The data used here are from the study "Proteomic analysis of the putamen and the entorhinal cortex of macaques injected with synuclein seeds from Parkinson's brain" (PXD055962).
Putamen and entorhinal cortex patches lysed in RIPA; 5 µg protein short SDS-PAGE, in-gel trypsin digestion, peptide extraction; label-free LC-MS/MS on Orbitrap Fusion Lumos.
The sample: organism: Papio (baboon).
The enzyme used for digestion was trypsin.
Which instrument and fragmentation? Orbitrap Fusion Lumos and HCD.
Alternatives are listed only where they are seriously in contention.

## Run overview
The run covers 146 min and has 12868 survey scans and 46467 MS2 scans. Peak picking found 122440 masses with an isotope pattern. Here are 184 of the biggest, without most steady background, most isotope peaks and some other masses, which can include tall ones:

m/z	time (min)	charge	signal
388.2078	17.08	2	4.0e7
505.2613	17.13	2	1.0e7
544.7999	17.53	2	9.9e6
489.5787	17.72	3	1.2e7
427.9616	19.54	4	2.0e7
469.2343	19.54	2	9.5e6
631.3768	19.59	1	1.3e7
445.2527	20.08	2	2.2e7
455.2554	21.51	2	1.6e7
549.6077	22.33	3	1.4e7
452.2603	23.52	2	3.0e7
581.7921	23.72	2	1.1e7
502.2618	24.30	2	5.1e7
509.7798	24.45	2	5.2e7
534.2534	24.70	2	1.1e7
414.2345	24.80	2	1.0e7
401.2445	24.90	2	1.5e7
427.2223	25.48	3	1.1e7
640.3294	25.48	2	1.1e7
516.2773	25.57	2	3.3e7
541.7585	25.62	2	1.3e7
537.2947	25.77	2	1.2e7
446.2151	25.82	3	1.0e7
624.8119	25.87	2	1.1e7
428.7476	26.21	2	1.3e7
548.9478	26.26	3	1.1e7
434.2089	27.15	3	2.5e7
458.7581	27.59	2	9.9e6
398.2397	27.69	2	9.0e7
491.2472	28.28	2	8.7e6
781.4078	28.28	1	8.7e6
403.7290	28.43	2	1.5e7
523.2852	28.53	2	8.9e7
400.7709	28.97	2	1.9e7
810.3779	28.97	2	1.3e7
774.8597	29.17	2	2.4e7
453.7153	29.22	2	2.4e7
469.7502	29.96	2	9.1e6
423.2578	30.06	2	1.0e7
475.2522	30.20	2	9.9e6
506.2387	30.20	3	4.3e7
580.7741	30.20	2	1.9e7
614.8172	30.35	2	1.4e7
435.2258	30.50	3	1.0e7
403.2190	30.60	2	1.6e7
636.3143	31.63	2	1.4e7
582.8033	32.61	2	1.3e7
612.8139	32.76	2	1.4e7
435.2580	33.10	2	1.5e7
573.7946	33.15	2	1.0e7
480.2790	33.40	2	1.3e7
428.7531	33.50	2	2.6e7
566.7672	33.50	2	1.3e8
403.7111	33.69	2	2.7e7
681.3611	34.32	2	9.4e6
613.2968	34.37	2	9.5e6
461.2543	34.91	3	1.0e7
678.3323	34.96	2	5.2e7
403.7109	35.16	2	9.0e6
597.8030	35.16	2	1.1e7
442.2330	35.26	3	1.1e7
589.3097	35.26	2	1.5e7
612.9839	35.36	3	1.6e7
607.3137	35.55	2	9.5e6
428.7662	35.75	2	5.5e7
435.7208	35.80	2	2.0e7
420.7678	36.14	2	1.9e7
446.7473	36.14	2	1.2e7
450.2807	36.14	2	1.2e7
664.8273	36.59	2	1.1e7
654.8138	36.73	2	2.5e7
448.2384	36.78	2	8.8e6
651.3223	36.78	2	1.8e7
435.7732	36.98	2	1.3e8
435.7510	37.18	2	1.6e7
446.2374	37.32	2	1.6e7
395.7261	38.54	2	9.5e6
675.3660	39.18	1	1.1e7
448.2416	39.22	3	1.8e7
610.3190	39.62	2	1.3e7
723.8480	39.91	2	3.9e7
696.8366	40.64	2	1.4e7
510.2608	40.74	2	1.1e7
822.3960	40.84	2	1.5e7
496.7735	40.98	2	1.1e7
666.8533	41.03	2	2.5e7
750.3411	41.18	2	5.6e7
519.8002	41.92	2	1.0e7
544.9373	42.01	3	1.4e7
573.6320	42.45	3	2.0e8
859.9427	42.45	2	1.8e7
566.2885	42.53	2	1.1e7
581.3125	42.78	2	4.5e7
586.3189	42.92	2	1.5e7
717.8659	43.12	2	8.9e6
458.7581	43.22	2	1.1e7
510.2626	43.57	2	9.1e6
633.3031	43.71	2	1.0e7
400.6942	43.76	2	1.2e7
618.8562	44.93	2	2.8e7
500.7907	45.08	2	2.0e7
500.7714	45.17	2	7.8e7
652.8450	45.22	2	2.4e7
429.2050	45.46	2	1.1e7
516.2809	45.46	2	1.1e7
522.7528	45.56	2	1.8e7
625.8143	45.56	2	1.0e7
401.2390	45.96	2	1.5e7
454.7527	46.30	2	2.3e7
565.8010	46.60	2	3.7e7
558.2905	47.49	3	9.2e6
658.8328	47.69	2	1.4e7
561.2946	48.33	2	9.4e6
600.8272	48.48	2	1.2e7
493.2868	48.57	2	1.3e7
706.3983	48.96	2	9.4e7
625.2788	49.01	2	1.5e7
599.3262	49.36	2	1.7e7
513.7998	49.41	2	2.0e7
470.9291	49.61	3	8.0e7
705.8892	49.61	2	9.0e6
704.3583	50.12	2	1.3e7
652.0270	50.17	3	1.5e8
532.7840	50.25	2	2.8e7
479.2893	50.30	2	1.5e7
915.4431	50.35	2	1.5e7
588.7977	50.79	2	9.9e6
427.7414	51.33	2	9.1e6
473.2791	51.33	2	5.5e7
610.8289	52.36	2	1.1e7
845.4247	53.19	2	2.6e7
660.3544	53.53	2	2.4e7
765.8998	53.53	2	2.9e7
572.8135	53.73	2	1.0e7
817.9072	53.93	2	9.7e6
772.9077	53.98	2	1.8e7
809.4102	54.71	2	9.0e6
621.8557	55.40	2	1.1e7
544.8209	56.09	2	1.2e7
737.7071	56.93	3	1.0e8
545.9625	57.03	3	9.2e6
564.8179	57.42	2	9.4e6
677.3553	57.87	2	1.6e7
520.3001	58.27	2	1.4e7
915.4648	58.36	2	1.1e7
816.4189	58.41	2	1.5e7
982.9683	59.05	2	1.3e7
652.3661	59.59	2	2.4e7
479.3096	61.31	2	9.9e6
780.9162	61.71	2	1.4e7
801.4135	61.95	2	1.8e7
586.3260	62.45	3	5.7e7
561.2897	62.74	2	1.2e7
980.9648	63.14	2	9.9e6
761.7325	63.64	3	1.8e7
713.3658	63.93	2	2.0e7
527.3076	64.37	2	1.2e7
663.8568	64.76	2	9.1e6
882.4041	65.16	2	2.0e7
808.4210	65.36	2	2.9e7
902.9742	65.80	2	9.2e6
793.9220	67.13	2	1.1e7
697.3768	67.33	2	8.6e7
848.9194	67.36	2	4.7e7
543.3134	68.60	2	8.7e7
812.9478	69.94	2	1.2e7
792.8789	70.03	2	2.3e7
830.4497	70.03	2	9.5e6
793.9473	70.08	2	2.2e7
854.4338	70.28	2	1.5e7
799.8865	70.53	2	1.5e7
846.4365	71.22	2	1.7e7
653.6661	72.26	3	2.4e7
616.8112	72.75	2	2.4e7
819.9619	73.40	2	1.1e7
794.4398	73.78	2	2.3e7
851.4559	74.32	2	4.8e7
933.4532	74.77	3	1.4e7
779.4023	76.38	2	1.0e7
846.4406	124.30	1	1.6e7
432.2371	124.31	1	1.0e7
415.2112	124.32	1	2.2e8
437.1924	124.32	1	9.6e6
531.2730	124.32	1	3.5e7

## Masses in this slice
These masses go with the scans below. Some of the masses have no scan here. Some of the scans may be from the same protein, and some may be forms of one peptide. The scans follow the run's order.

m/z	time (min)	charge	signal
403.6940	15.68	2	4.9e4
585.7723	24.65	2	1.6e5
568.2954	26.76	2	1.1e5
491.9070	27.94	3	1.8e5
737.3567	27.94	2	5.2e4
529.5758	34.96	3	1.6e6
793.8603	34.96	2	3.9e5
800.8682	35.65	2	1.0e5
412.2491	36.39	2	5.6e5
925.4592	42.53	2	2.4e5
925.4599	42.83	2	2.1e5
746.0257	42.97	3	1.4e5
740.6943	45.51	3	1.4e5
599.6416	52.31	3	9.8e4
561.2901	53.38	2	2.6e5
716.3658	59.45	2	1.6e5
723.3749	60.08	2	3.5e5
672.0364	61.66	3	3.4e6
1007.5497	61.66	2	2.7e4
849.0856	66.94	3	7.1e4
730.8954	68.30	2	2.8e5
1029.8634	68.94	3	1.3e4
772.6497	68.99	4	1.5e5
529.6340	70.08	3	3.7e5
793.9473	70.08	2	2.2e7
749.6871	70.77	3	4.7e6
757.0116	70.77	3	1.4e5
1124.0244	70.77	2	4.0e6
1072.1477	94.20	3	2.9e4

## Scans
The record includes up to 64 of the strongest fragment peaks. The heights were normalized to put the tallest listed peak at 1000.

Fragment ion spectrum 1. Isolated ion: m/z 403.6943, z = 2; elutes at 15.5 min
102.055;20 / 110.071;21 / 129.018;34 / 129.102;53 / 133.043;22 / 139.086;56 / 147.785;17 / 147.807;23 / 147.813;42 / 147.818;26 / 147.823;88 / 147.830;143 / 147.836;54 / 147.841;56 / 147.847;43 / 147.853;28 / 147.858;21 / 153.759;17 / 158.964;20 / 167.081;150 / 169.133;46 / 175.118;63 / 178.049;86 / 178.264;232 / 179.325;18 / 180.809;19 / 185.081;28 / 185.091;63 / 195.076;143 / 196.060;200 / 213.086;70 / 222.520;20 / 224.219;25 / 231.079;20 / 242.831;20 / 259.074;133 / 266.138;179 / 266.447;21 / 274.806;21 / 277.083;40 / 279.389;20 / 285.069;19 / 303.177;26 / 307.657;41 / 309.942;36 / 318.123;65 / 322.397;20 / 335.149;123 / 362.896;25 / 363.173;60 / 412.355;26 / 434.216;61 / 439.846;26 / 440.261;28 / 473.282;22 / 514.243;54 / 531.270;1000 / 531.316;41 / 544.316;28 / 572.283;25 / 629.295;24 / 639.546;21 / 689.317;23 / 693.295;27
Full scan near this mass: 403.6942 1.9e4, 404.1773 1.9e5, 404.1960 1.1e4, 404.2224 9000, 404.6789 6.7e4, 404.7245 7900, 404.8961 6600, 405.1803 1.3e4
Rank 1: TSSPMQR
Est. probability: 0.90
Close rivals: nothing close
Matched peaks: 175.12 y1; 266.14 y4++; 303.18 y2; 434.22 y3; 514.24 y4-NH3; 531.27 y4

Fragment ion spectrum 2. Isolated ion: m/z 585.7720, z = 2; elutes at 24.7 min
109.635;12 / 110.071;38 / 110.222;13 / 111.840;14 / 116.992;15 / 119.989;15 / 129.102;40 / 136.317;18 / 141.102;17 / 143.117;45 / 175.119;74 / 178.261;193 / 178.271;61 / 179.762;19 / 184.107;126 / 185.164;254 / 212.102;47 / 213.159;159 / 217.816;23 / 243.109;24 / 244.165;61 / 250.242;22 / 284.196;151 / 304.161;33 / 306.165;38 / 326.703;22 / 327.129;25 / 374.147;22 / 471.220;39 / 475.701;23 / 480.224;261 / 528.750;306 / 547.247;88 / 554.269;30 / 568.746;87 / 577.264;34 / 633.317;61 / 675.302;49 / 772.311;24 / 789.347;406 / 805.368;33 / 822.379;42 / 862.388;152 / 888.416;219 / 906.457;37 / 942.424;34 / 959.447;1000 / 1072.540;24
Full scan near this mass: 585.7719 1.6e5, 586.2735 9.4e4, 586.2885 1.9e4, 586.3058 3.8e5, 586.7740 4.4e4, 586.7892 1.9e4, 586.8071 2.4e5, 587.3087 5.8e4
Rank 1: NPPGGDSLEER
Est. probability: 0.99
Close rivals: nothing close
Matched peaks: 175.12 y1; 184.11 a2; 212.10 b2; 304.16 y2; 327.13 PGGD internal; 471.22 y9-H2O++; 480.22 y9++; 528.75 y10++; 633.32 y5; 805.37 y7; 862.39 y8; 959.45 y9

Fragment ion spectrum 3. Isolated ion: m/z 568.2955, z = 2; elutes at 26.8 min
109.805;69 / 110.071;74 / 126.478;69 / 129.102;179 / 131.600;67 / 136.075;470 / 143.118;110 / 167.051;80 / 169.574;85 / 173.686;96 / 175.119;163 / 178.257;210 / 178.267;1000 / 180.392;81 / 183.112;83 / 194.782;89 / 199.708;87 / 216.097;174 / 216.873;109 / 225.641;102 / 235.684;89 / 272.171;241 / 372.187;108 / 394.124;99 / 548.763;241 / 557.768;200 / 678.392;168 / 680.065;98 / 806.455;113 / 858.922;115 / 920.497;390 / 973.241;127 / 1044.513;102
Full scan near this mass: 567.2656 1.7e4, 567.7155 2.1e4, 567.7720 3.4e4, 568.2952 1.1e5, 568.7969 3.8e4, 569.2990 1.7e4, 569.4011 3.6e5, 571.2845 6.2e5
Rank 1: SQNQQYLVR
Est. probability: 0.99
Close rivals: nothing close
Matched peaks: 136.08 imm Y; 175.12 y1; 216.10 b2; 678.39 y5; 806.46 y6; 920.50 y7

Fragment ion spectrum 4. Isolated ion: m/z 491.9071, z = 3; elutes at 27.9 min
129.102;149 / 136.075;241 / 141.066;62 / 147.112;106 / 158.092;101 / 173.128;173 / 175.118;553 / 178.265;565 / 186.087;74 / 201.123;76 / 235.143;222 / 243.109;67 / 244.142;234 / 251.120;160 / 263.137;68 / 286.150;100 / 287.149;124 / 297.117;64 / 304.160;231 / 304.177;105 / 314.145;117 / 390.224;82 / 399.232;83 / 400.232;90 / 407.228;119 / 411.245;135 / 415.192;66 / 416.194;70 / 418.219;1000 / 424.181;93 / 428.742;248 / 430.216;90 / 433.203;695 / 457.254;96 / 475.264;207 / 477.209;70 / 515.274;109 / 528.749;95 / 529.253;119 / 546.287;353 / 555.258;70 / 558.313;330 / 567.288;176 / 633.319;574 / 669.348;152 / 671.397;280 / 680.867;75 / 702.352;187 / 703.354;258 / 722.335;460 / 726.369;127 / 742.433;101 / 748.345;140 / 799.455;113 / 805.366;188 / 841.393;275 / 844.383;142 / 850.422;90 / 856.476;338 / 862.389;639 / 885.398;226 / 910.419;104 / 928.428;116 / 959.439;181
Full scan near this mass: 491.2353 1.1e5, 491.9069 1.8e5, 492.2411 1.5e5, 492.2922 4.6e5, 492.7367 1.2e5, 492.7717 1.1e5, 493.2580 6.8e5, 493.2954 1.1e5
Compared with scan 2, the neutral mass is about 303.17 Da heavier. The peaks in common include scan 2's y1, y2, y5, y7, y8, y9 and y10++. Moved by the same mass: scan 2's b2 to 515.27 (b4 here).
Rank 1: FRNPPGGDSLEER
Est. probability: 0.99
Close rivals: nothing close
Matched peaks: 158.09 y1-NH3; 173.13 SL-CO internal; 175.12 y1; 201.12 SL internal; 286.15 y2-H2O; 287.15 b2-NH3; 304.16 y2; 304.18 b2; 390.22 a3; 415.19 y3-H2O; 418.22 b3; 424.18 PPGGD internal; 433.20 y3; 515.27 b4; 528.75 y10++; 529.25 y10++ isotope; 546.29 y4; 633.32 y5; 669.35 b6; 726.37 b7; 748.35 y6; 805.37 y7; 841.39 b8; 844.38 y8-H2O; 862.39 y8; 910.42 b9-H2O; 928.43 b9; 959.44 y9

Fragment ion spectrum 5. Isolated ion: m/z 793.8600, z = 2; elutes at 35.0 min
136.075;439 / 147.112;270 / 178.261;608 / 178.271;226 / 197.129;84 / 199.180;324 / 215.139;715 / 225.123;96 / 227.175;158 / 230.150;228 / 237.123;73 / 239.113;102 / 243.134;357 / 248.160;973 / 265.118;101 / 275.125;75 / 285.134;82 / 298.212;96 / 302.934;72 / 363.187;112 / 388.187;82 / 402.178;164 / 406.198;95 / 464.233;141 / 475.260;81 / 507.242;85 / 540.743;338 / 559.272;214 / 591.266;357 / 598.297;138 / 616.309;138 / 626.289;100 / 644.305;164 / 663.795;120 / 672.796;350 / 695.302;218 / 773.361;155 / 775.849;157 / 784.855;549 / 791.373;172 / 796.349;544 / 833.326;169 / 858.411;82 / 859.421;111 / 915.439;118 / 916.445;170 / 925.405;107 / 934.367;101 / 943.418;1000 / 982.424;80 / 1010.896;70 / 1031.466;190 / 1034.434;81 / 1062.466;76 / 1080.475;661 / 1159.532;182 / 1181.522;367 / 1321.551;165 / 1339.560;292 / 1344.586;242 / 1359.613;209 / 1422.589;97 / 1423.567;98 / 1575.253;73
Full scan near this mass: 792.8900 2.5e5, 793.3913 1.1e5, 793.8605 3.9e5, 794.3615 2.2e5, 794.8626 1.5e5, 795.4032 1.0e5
Rank 1: EIYTHFTC[Carbamidomethyl]ATDTK
Est. probability: 0.99
Close rivals: nothing close
Matched peaks: 136.08 imm Y; 147.11 y1; 215.14 a2; 225.12 b2-H2O; 230.15 y2-H2O; 237.12 YT-CO internal; 239.11 TH internal; 243.13 b2; 248.16 y2; 265.12 YT internal; 285.13 HF internal; 363.19 y3; 388.19 b3-H2O; 402.18 YTH internal; 406.20 b3; 464.23 y4; 507.24 b4; 540.74 y9++; 591.27 y10++; 616.31 a5; 626.29 b5-H2O; 644.31 b5; 663.80 y11-H2O++; 672.80 y11++; 695.30 y6; 773.36 b6-H2O; 784.86 prec-H2O++; 791.37 b6; 796.35 y7; 925.41 y8-H2O; 943.42 y8; 1034.43 b8-H2O; 1062.47 y9-H2O; 1080.48 y9; 1181.52 y10; 1321.55 b11-H2O; 1339.56 b11; 1344.59 y11; 1422.59 b12-H2O

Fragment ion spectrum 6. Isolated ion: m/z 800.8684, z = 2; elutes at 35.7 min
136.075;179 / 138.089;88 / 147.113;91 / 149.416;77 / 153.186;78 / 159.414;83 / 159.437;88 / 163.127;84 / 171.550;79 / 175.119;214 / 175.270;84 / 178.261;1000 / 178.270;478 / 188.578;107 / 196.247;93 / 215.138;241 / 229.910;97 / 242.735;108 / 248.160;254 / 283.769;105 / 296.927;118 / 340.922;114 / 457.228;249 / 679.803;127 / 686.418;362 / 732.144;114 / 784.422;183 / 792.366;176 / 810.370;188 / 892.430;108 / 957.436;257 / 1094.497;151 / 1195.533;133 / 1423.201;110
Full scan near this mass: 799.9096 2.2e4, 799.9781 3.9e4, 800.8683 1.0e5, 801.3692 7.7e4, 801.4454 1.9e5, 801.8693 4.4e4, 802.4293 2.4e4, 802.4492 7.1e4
Rank 1: not identified

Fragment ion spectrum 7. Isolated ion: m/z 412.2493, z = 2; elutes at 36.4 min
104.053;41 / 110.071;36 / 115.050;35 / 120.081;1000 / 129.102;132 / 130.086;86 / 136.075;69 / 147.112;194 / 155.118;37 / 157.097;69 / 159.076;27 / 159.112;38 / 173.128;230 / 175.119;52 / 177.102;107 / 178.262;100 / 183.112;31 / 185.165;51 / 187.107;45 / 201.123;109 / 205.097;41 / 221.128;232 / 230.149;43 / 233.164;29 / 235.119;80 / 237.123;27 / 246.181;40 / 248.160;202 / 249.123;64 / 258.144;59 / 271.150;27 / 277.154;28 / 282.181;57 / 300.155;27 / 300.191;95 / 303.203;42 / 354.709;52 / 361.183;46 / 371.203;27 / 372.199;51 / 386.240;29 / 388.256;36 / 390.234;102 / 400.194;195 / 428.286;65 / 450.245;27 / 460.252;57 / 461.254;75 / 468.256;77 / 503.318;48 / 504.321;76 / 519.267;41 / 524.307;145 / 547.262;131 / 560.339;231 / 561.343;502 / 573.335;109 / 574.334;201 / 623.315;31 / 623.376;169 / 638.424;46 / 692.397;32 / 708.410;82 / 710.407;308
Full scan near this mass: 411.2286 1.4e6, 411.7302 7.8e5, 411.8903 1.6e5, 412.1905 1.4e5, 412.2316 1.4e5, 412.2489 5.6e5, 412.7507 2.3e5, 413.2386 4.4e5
Rank 1: LSVLYTK
Est. probability: 0.99
Close rivals: nothing close
Matched peaks: 129.10 y1-H2O; 130.09 y1-NH3; 136.08 imm Y; 147.11 y1; 173.13 a2; 183.11 b2-H2O; 201.12 b2; 230.15 y2-H2O; 248.16 y2; 282.18 b3-H2O; 300.19 b3; 524.31 y4; 623.38 y5; 692.40 y6-H2O; 710.41 y6
Likely interfering peptide: GGFGLSGVK, 2+, precursor 411.23. Ions: 115.05 b2; 246.18 y2; 303.20 y3; 390.23 y4; 503.32 y5; 560.34 y6

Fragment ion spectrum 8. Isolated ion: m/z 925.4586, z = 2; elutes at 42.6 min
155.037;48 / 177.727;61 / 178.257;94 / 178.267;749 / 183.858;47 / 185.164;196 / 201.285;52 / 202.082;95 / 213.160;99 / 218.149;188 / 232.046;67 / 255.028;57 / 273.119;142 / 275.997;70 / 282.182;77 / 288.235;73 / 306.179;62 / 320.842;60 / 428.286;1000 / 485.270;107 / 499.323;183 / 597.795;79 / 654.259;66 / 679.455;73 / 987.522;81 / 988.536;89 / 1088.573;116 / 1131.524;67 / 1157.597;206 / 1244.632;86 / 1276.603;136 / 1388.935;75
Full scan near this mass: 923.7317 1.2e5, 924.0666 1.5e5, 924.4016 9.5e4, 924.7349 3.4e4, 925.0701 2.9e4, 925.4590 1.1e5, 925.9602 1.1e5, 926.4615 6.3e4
Rank 1: IVSNTSC[Carbamidomethyl]TTNC[Carbamidomethyl]LAPLAK
Est. probability: 0.90
Close rivals: nothing close
Matched peaks: 185.16 a2; 202.08 SN internal; 213.16 b2; 218.15 y2; 282.18 b3-H2O; 428.29 y4; 499.32 y5; 987.52 y9; 1088.57 y10

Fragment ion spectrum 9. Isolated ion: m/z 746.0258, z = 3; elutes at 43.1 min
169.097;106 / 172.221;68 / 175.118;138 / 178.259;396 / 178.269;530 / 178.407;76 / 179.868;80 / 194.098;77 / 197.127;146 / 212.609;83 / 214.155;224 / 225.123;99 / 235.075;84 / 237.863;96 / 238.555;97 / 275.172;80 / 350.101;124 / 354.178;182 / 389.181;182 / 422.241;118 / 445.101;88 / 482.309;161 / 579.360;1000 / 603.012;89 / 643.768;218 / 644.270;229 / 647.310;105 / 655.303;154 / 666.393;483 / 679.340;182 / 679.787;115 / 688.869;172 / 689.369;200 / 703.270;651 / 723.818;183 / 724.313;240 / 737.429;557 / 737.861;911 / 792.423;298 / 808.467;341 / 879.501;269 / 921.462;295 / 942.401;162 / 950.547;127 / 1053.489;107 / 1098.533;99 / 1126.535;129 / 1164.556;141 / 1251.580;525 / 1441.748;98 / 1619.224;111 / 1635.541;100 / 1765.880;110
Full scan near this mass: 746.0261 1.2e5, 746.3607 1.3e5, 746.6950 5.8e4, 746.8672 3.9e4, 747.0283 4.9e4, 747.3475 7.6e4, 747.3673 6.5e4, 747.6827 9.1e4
Rank 1: M[Oxidation]SDPQQPAASEGAAAAASPPPLR
Est. probability: 0.99
Close rivals: nothing close
Matched peaks: 175.12 y1; 235.08 b2; 350.10 b3; 354.18 PQQ internal; 482.31 y4; 579.36 y5; 666.39 y6; 703.27 b6; 737.43 y7; 808.47 y8; 879.50 y9; 942.40 b9; 950.55 y10

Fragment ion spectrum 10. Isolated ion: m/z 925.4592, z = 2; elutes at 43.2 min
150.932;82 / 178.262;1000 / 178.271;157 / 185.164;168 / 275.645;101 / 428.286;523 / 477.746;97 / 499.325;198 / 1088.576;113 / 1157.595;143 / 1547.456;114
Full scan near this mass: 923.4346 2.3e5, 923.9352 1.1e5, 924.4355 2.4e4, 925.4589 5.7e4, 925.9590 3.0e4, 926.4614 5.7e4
The same precursor as scan 8. The peaks in common include that scan's y4, y5 and y10.
Rank 1: IVSNTSC[Carbamidomethyl]TTNC[Carbamidomethyl]LAPLAK
Est. probability: 0.60
Close rivals: nothing close
Matched peaks: 185.16 a2; 428.29 y4; 499.33 y5; 1088.58 y10

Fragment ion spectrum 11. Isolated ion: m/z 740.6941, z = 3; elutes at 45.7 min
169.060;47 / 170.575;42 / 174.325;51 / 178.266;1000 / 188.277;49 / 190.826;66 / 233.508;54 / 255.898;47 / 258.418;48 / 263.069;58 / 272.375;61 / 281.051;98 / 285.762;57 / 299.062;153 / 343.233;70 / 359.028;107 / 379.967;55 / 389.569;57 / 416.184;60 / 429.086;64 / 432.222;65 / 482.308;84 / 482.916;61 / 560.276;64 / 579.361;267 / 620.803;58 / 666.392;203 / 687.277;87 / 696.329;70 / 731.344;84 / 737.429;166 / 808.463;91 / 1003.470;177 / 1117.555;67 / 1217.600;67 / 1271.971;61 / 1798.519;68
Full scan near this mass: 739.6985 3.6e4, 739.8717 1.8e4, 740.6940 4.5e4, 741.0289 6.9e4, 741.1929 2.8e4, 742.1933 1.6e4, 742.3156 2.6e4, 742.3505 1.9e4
Relative to scan 9, this peptide measures about 16.00 Da lighter. The peaks in common include that scan's y4, y5, y6, y7 and y8. Shifted by that mass: scan 9's b6 to 687.28.
Rank 1: MSDPQQPAASEGAAAAASPPPLR
Est. probability: 0.90
Close rivals: nothing close
Matched peaks: 482.31 y4; 579.36 y5; 666.39 y6; 687.28 b6; 737.43 y7; 808.46 y8

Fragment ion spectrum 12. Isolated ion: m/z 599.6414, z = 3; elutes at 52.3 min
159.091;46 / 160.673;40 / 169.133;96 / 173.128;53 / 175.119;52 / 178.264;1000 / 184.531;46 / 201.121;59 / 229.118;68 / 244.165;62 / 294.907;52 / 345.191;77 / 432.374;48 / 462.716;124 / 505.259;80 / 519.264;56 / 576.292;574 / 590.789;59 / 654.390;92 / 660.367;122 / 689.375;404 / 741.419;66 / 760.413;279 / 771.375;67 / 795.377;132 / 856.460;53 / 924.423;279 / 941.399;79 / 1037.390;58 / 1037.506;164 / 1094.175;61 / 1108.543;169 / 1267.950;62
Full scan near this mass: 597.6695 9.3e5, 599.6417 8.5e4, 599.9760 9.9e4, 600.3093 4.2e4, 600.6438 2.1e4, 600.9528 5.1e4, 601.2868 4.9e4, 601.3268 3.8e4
Rank 1: LMVHEGQELALGC[Carbamidomethyl]LAR
Est. probability: 0.90
Close rivals: nothing close
Matched peaks: 175.12 y1; 345.19 y6++; 462.72 b8++; 576.29 y5; 689.38 y6; 760.41 y7; 795.38 b7; 924.42 b8; 1037.51 b9; 1108.54 b10

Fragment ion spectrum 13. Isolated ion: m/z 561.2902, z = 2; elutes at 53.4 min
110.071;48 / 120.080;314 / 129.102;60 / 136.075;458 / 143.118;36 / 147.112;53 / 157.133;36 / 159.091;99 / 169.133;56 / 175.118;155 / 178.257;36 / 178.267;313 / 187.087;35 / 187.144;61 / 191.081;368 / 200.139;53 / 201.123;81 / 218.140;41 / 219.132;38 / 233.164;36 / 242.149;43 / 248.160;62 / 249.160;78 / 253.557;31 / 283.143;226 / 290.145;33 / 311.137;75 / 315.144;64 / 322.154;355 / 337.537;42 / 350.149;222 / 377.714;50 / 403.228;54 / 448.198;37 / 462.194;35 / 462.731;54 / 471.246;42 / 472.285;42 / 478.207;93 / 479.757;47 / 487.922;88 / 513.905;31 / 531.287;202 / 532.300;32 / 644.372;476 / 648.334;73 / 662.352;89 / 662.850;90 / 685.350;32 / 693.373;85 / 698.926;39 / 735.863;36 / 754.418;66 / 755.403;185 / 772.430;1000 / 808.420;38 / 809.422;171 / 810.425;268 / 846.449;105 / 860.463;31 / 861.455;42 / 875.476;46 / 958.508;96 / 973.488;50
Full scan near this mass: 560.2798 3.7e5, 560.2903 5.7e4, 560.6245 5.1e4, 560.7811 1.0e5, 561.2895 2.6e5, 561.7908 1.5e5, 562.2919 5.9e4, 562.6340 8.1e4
Rank 1: YWQIQLDR
Est. probability: 0.99
Close rivals: nothing close
Matched peaks: 136.08 imm Y; 159.09 imm W; 175.12 y1; 242.15 QI internal; 290.15 y2; 315.14 WQ internal; 322.15 a2; 350.15 b2; 377.71 y6-H2O++; 403.23 y3; 471.25 y7-NH3++; 478.21 b3; 479.76 y7++; 531.29 y4; 644.37 y5; 754.42 y6-H2O; 755.40 y6-NH3; 772.43 y6; 958.51 y7

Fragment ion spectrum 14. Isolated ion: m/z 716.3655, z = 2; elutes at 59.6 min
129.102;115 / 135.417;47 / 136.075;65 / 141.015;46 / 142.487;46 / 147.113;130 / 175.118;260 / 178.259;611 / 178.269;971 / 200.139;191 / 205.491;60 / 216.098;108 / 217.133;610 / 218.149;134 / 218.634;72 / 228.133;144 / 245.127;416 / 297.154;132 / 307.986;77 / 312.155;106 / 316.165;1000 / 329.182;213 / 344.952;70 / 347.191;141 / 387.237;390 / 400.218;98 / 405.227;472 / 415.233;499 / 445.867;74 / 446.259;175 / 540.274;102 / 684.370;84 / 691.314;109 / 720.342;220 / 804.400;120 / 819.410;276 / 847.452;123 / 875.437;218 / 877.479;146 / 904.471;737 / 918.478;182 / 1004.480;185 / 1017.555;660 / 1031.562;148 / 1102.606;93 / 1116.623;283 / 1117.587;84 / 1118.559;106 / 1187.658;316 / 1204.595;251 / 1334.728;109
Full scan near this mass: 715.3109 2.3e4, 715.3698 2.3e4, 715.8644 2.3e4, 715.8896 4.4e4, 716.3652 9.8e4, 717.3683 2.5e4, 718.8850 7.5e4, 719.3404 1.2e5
Rank 1: NLSLEAIQLC[Carbamidomethyl]DR
Est. probability: 0.90
Close rivals: nothing close
Matched peaks: 175.12 y1; 200.14 a2; 228.13 b2; 297.15 b3-H2O; 691.31 y5; 804.40 y6; 875.44 y7; 1004.48 y8; 1204.60 y10

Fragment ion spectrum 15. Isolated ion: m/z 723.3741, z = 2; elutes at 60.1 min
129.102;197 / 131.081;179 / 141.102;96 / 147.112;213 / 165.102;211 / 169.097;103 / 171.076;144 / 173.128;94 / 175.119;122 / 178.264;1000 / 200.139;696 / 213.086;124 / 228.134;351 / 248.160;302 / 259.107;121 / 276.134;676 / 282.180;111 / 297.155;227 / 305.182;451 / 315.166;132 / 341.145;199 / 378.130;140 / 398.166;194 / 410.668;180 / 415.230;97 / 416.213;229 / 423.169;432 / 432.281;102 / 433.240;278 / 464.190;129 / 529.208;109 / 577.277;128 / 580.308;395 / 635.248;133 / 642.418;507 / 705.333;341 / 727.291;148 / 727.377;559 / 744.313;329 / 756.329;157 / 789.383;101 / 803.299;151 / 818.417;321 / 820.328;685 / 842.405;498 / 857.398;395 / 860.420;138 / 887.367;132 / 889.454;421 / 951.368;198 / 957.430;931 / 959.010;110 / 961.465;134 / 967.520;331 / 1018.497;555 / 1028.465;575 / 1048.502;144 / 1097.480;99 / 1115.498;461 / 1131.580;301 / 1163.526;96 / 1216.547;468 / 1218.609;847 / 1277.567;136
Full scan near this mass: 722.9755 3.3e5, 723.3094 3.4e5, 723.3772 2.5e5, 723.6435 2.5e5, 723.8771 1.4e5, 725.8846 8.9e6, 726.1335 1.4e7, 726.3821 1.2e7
Rank 1: no peptide assigned

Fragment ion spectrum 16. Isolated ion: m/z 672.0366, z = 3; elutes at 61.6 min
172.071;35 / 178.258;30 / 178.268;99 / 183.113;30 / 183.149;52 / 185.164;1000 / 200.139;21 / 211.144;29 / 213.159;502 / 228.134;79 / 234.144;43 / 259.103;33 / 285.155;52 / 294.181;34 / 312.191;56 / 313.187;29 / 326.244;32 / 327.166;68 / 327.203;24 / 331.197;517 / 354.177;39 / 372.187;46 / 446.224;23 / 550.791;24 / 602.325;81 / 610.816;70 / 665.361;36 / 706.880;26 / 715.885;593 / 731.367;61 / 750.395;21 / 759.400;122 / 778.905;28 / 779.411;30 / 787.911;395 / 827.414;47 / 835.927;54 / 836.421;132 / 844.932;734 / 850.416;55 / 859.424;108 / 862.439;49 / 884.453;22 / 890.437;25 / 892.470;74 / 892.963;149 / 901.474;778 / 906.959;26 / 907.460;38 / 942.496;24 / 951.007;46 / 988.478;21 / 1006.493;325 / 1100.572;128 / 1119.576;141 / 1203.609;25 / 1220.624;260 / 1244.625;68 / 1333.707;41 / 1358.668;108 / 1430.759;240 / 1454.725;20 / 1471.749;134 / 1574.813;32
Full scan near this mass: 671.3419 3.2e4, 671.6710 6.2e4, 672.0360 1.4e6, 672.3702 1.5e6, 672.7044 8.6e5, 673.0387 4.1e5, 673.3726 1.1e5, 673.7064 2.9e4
Rank 1: LVINGSPITIFQERDPSK
Est. probability: 0.99
Close rivals: nothing close
Matched peaks: 172.07 NG internal; 183.15 PI-CO internal; 185.16 a2; 200.14 IN-CO internal; 211.14 PI internal; 213.16 b2; 228.13 IN internal; 234.14 y2; 259.10 NGS internal; 285.16 ING internal; 294.18 PIT-H2O internal; 312.19 PIT internal; 313.19 y3-H2O; 326.24 b3; 327.20 VIN internal; 331.20 y3; 372.19 INGS internal; 446.22 y4; 602.33 y5; 610.82 y10++; 706.88 y12-H2O++; 715.89 y12++; 731.37 y6; 750.40 y13-H2O++; 759.40 y13++; 778.91 y14-H2O++; 779.41 y14-H2O++ isotope; 787.91 y14++; 835.93 y15-H2O++; 836.42 y15-NH3++; 844.93 y15++; 859.42 y7; 892.47 y16-H2O++; 892.96 y16-NH3++; 901.47 y16++; 942.50 y17-NH3++; 951.01 y17++; 988.48 y8-H2O; 1006.49 y8; 1119.58 y9; 1203.61 y10-NH3; 1220.62 y10; 1333.71 y11; 1430.76 y12; 1574.81 y14

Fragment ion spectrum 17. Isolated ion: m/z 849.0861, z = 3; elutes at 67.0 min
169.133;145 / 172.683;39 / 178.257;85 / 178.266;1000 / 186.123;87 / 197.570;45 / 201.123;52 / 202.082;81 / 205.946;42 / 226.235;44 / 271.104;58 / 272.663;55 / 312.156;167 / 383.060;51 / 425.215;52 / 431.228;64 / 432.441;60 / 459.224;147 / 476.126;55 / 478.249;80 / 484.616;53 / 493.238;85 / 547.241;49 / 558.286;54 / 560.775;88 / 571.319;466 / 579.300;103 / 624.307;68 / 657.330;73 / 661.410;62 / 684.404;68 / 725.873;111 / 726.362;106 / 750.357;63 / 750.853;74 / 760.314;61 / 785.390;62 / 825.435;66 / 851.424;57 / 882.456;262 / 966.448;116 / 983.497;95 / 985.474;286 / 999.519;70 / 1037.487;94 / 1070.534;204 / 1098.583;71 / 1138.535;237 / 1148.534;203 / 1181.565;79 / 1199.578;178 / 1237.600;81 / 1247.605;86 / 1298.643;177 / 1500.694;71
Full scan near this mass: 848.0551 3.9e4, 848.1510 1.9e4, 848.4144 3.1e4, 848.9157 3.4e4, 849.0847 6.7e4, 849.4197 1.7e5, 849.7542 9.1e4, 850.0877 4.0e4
Rank 1: IK[Carbamidomethyl]WGDAGAEYVVESTGVFTTTEK
Est. probability: 0.50
Close rivals: [Carbamidomethyl]-IKWGDAGAEYVVESTGVFTTTEK (0.15); IKWGD[Carbamidomethyl]AGAEYVVESTGVFTTTEK (0.05)
Positional isomers that this scan does not fully resolve.
Matched peaks for the leading candidate: 478.25 y4; 493.24 b9++; 579.30 y5; 624.31 b11++; 657.33 b5; 726.36 y6; 785.39 b7; 825.44 y7; 882.46 y8; 983.50 y9; 985.47 b9; 1070.53 y10; 1148.53 b10; 1181.57 y11-H2O; 1199.58 y11; 1247.61 b11; 1298.64 y12

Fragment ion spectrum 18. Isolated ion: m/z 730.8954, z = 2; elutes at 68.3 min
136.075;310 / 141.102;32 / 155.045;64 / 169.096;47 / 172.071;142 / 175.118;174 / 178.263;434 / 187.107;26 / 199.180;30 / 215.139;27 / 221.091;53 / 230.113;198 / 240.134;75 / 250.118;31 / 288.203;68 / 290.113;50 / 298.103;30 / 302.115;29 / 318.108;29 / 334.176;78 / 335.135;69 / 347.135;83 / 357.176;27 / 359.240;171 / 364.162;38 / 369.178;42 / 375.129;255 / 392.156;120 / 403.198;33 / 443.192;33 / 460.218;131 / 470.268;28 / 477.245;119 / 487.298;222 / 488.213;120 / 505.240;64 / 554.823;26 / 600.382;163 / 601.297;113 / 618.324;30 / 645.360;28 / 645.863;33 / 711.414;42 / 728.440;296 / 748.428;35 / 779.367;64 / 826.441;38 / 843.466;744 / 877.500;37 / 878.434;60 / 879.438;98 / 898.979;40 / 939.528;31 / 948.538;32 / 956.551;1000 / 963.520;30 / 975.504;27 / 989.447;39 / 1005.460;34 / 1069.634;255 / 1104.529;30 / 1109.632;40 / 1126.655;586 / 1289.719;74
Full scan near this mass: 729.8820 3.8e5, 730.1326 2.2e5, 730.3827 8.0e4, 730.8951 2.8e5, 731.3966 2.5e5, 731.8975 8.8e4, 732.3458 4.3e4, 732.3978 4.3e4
Rank 1: GNYGLLDQIQALR
Est. probability: 0.99
Close rivals: nothing close
Matched peaks: 136.08 imm Y; 155.05 b2-NH3; 172.07 b2; 175.12 y1; 221.09 YG internal; 288.20 y2; 318.11 b3-NH3; 334.18 YGL internal; 335.14 b3; 357.18 LDQ internal; 359.24 y3; 364.16 a4; 375.13 b4-NH3; 392.16 b4; 470.27 y4-NH3; 477.25 a5; 487.30 y4; 488.21 b5-NH3; 505.24 b5; 554.82 y10-H2O++; 600.38 y5; 601.30 b6-NH3; 618.32 b6; 645.36 y11++; 645.86 y11++ isotope; 711.41 y6-NH3; 728.44 y6; 826.44 y7-NH3; 843.47 y7; 939.53 y8-NH3; 956.55 y8; 1069.63 y9; 1109.63 y10-NH3; 1126.66 y10; 1289.72 y11

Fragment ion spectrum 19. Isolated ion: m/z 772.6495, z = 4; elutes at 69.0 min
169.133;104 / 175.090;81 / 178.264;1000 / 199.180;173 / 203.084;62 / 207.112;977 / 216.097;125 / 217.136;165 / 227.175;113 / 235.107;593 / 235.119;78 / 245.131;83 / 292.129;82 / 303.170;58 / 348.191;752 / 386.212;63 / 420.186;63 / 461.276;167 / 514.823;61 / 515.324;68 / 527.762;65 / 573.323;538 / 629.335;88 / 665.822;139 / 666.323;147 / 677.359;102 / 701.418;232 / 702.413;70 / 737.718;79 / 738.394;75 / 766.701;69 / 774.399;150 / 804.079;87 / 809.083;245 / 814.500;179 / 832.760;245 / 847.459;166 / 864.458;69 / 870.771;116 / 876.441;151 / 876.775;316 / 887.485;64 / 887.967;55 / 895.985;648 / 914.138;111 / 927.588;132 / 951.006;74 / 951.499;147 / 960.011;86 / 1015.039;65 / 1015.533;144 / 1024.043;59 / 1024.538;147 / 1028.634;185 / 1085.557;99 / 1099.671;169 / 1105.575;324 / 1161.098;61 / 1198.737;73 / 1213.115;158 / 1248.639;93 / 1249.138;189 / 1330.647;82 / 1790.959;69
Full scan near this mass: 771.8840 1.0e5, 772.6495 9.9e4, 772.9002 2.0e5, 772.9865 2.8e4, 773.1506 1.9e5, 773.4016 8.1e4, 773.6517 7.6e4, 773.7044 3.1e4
Rank 1: SFLLMASQYQQPHENDVATLLKPISEK
Est. probability: 0.99
Close rivals: nothing close
Matched peaks: 175.09 MA-CO internal; 199.18 LL-CO internal; 203.08 MA internal; 207.11 a2; 216.10 SQ internal; 217.14 LM-CO internal; 227.18 LL internal; 235.11 b2; 235.12 PH internal; 245.13 LM internal; 292.13 QY internal; 348.19 b3; 420.19 QYQ internal; 461.28 b4; 514.82 y9++; 515.32 y9++ isotope; 573.32 y5; 701.42 y6; 809.08 y21+++; 814.50 y7; 832.76 y22+++; 847.46 y15++; 876.44 y23+++; 876.78 y23+++ isotope; 895.99 y16++; 914.14 y24+++; 927.59 y8; 951.01 y17-H2O++; 951.50 y17-NH3++; 960.01 y17++; 1015.04 y18-H2O++; 1015.53 y18-NH3++; 1024.04 y18++; 1028.63 y9; 1099.67 y10; 1105.58 y19++; 1161.10 y20-NH3++; 1198.74 y11; 1213.12 y21++; 1248.64 y22++; 1249.14 b22-H2O++; 1790.96 y16

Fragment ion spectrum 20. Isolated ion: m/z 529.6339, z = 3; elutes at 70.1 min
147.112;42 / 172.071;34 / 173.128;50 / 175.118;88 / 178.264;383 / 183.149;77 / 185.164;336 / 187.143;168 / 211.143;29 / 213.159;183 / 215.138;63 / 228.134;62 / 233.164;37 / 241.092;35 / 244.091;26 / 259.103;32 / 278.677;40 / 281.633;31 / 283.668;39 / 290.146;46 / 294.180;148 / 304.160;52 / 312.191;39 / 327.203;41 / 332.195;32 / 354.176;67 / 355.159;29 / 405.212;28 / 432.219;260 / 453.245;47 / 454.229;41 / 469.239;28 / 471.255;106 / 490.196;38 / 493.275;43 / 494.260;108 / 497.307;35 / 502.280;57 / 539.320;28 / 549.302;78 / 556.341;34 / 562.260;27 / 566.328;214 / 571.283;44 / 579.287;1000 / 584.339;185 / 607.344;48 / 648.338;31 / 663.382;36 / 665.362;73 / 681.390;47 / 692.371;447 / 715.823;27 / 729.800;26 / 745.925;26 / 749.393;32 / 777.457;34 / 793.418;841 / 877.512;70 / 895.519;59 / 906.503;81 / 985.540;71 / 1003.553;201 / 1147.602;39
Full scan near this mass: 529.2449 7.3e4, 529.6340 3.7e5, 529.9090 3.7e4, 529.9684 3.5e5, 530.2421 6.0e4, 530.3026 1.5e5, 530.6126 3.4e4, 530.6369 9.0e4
Against scan 16, this peptide measures about 427.21 Da lighter. Shared peaks include scan 16's b2. Moved by the same mass: that scan's y5 to 175.12 (y1 here), y6 to 304.16 (y2 here), y7 to 432.22 (y3 here), y8 to 579.29 (y4 here), y9 to 692.37 (y5 here).
Rank 1: LVINGSPITIFQER
Est. probability: 0.99
Close rivals: nothing close
Matched peaks: 172.07 NG internal; 175.12 y1; 183.15 PI-CO internal; 185.16 a2; 187.14 IT-CO internal; 211.14 PI internal; 213.16 b2; 215.14 IT internal; 228.13 IN internal; 241.09 NGS-H2O internal; 259.10 NGS internal; 281.63 y4-NH3++; 290.15 y4++; 294.18 PIT-H2O internal; 304.16 y2; 312.19 PIT internal; 327.20 VIN internal; 432.22 y3; 493.28 y8-H2O++; 497.31 b5; 502.28 y8++; 556.34 a6; 562.26 y4-NH3; 566.33 b6-H2O; 579.29 y4; 584.34 b6; 663.38 b7-H2O; 681.39 b7; 692.37 y5; 793.42 y6; 877.51 b9-H2O; 895.52 b9; 906.50 y7; 985.54 y8-H2O; 1003.55 y8; 1147.60 y10

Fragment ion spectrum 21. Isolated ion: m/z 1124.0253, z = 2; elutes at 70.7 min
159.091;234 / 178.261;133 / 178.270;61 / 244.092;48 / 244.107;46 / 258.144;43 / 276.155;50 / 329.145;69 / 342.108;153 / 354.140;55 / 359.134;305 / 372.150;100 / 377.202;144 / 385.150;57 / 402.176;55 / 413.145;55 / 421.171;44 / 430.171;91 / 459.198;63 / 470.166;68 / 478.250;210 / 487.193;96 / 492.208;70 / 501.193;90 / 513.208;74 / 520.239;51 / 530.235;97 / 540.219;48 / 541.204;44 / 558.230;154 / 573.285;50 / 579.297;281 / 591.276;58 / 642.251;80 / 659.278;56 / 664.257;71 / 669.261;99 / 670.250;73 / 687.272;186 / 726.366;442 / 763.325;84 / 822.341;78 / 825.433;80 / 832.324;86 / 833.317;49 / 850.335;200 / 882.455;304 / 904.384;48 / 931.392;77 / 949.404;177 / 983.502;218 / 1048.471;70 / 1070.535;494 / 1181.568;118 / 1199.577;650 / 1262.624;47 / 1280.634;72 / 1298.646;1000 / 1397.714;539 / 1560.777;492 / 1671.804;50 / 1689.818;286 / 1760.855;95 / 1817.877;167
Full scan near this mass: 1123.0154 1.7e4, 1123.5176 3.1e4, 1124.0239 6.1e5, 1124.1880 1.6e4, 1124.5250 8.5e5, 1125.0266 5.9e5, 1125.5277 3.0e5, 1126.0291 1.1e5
Rank 1: WGDAGAEYVVESTGVFTTTEK
Est. probability: 0.99
Close rivals: nothing close
Matched peaks: 159.09 imm W; 244.09 GDA internal; 244.11 b2; 258.14 y2-H2O; 276.16 y2; 329.15 AGAE internal; 359.13 b3; 377.20 y3; 402.18 a4; 421.17 GAEY internal; 430.17 b4; 459.20 a5; 478.25 y4; 487.19 b5; 530.24 a6; 540.22 b6-H2O; 558.23 b6; 579.30 y5; 659.28 a7; 669.26 b7-H2O; 687.27 b7; 726.37 y6; 822.34 a8; 825.43 y7; 832.32 b8-H2O; 850.34 b8; 882.46 y8; 931.39 b9-H2O; 949.40 b9; 983.50 y9; 1048.47 b10; 1070.54 y10; 1181.57 y11-H2O; 1199.58 y11; 1280.63 y12-H2O; 1298.65 y12; 1397.71 y13; 1560.78 y14; 1671.80 y15-H2O; 1689.82 y15; 1760.86 y16; 1817.88 y17

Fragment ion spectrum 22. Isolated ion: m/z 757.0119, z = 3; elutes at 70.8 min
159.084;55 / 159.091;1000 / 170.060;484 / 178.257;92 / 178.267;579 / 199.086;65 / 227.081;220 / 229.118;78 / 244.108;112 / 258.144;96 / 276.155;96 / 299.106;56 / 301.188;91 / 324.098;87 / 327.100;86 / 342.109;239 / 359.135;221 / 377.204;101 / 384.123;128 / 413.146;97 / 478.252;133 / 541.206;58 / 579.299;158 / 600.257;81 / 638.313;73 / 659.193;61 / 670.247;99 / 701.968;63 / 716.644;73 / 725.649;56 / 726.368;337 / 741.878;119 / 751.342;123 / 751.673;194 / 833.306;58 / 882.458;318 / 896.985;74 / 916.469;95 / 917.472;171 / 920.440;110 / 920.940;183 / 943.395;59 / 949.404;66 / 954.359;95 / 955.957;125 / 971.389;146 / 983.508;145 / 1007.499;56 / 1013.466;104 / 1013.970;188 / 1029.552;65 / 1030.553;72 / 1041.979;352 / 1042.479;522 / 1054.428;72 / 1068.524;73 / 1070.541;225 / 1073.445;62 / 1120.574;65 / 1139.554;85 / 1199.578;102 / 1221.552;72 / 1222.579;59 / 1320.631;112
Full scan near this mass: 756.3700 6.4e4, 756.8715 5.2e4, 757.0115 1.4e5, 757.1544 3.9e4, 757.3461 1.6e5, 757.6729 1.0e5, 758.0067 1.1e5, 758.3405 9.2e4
Relative to scan 21, this peptide measures about 21.98 Da heavier. The peaks in common include scan 21's y2, y3, y4, y5, y6, y8, y9 and y10. Moved by the same mass: that scan's y11 to 1221.55, y12 to 1320.63.
Rank 1: WGDAGAEYVVESTGVFTTTEK, carrying a sodium ion in place of a proton (+21.982 Da) at an undetermined site
Est. probability: 0.90
Close rivals: nothing close
Matched peaks: 159.09 imm W; 244.11 b2; 258.14 y2-H2O; 276.16 y2; 359.14 b3; 377.20 y3; 478.25 y4; 579.30 y5; 726.37 y6; 751.34 prec-NH3+++; 751.67 prec-NH3+++ isotope; 882.46 y8; 920.44 y17++; 920.94 y17++ isotope; 949.40 b9; 955.96 y18++; 983.51 y9; 1013.47 y19++; 1013.97 y19++ isotope; 1041.98 y20++; 1042.48 y20++ isotope; 1070.54 y10; 1221.55 y11; 1320.63 y12

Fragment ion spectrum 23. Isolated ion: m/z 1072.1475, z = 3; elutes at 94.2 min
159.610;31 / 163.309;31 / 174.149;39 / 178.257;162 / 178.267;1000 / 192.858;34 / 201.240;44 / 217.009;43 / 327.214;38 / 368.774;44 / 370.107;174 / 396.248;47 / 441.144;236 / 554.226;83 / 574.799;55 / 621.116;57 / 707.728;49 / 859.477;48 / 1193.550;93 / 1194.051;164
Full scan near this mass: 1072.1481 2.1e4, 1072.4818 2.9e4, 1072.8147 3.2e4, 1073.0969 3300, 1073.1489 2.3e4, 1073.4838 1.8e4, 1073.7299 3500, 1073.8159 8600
Rank 1: unidentified

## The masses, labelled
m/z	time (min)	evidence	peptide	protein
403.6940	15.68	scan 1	TSSPMQR	KHDRBS1
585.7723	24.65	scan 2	NPPGGDSLEER	TMEM30A
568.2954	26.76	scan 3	SQNQQYLVR	KIF3C
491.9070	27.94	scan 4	FRNPPGGDSLEER	TMEM30A
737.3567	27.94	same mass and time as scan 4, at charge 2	FRNPPGGDSLEER	TMEM30A
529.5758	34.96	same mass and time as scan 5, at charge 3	EIYTHFTC[Carbamidomethyl]ATDTK	GNAI2
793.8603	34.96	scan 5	EIYTHFTC[Carbamidomethyl]ATDTK	GNAI2
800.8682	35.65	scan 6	no label	-
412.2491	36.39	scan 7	LSVLYTK	NDUFA5
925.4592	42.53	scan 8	IVSNTSC[Carbamidomethyl]TTNC[Carbamidomethyl]LAPLAK	a variant or close relative of Glyceraldehyde-3-phosphate dehydrogenase (A0A096NGN6)
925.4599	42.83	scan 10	IVSNTSC[Carbamidomethyl]TTNC[Carbamidomethyl]LAPLAK (uncertain)	a variant or close relative of Glyceraldehyde-3-phosphate dehydrogenase (A0A096NGN6), if the peptide is right
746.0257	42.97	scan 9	M[Oxidation]SDPQQPAASEGAAAAASPPPLR	VAT1
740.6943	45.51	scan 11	MSDPQQPAASEGAAAAASPPPLR	VAT1
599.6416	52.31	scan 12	LMVHEGQELALGC[Carbamidomethyl]LAR	IGSF8
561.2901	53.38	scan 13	YWQIQLDR	RGS7
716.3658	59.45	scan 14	NLSLEAIQLC[Carbamidomethyl]DR	PHYHIPL
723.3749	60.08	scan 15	no label	-
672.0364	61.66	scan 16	LVINGSPITIFQERDPSK	Glyceraldehyde-3-phosphate dehydrogenase (A0A096NGN6)
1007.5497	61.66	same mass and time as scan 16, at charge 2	LVINGSPITIFQERDPSK	Glyceraldehyde-3-phosphate dehydrogenase (A0A096NGN6)
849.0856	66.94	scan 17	IK[Carbamidomethyl]WGDAGAEYVVESTGVFTTTEK (uncertain)	Glyceraldehyde-3-phosphate dehydrogenase (A0A096NGN6), if the peptide is right
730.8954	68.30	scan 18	GNYGLLDQIQALR	NLGN3
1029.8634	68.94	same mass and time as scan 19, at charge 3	SFLLMASQYQQPHENDVATLLKPISEK	CAP2
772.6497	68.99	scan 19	SFLLMASQYQQPHENDVATLLKPISEK	CAP2
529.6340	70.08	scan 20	LVINGSPITIFQER	Glyceraldehyde-3-phosphate dehydrogenase (A0A096NGN6)
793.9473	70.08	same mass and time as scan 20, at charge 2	LVINGSPITIFQER	Glyceraldehyde-3-phosphate dehydrogenase (A0A096NGN6)
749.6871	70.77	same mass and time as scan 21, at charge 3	WGDAGAEYVVESTGVFTTTEK	Glyceraldehyde-3-phosphate dehydrogenase (A0A096NGN6)
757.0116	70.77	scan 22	WGDAGAEYVVESTGVFTTTEK with a sodium ion in place of a proton (+21.982 Da); the site is not settled	Glyceraldehyde-3-phosphate dehydrogenase (A0A096NGN6)
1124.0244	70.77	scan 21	WGDAGAEYVVESTGVFTTTEK	Glyceraldehyde-3-phosphate dehydrogenase (A0A096NGN6)
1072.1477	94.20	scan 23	no label	-

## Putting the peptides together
- Scans 2 and 4: 2 peptides of Cell cycle control protein 50A (TMEM30A, A0A096NYP1, Papio anubis). These scans cover residues 319-331 of its 466 residues.
- Scans 8, 16, 20, 21 and 22: 4 peptides of Glyceraldehyde-3-phosphate dehydrogenase (A0A096NGN6, Papio anubis) or of its close relatives. Scans 10 and 17 may belong here too.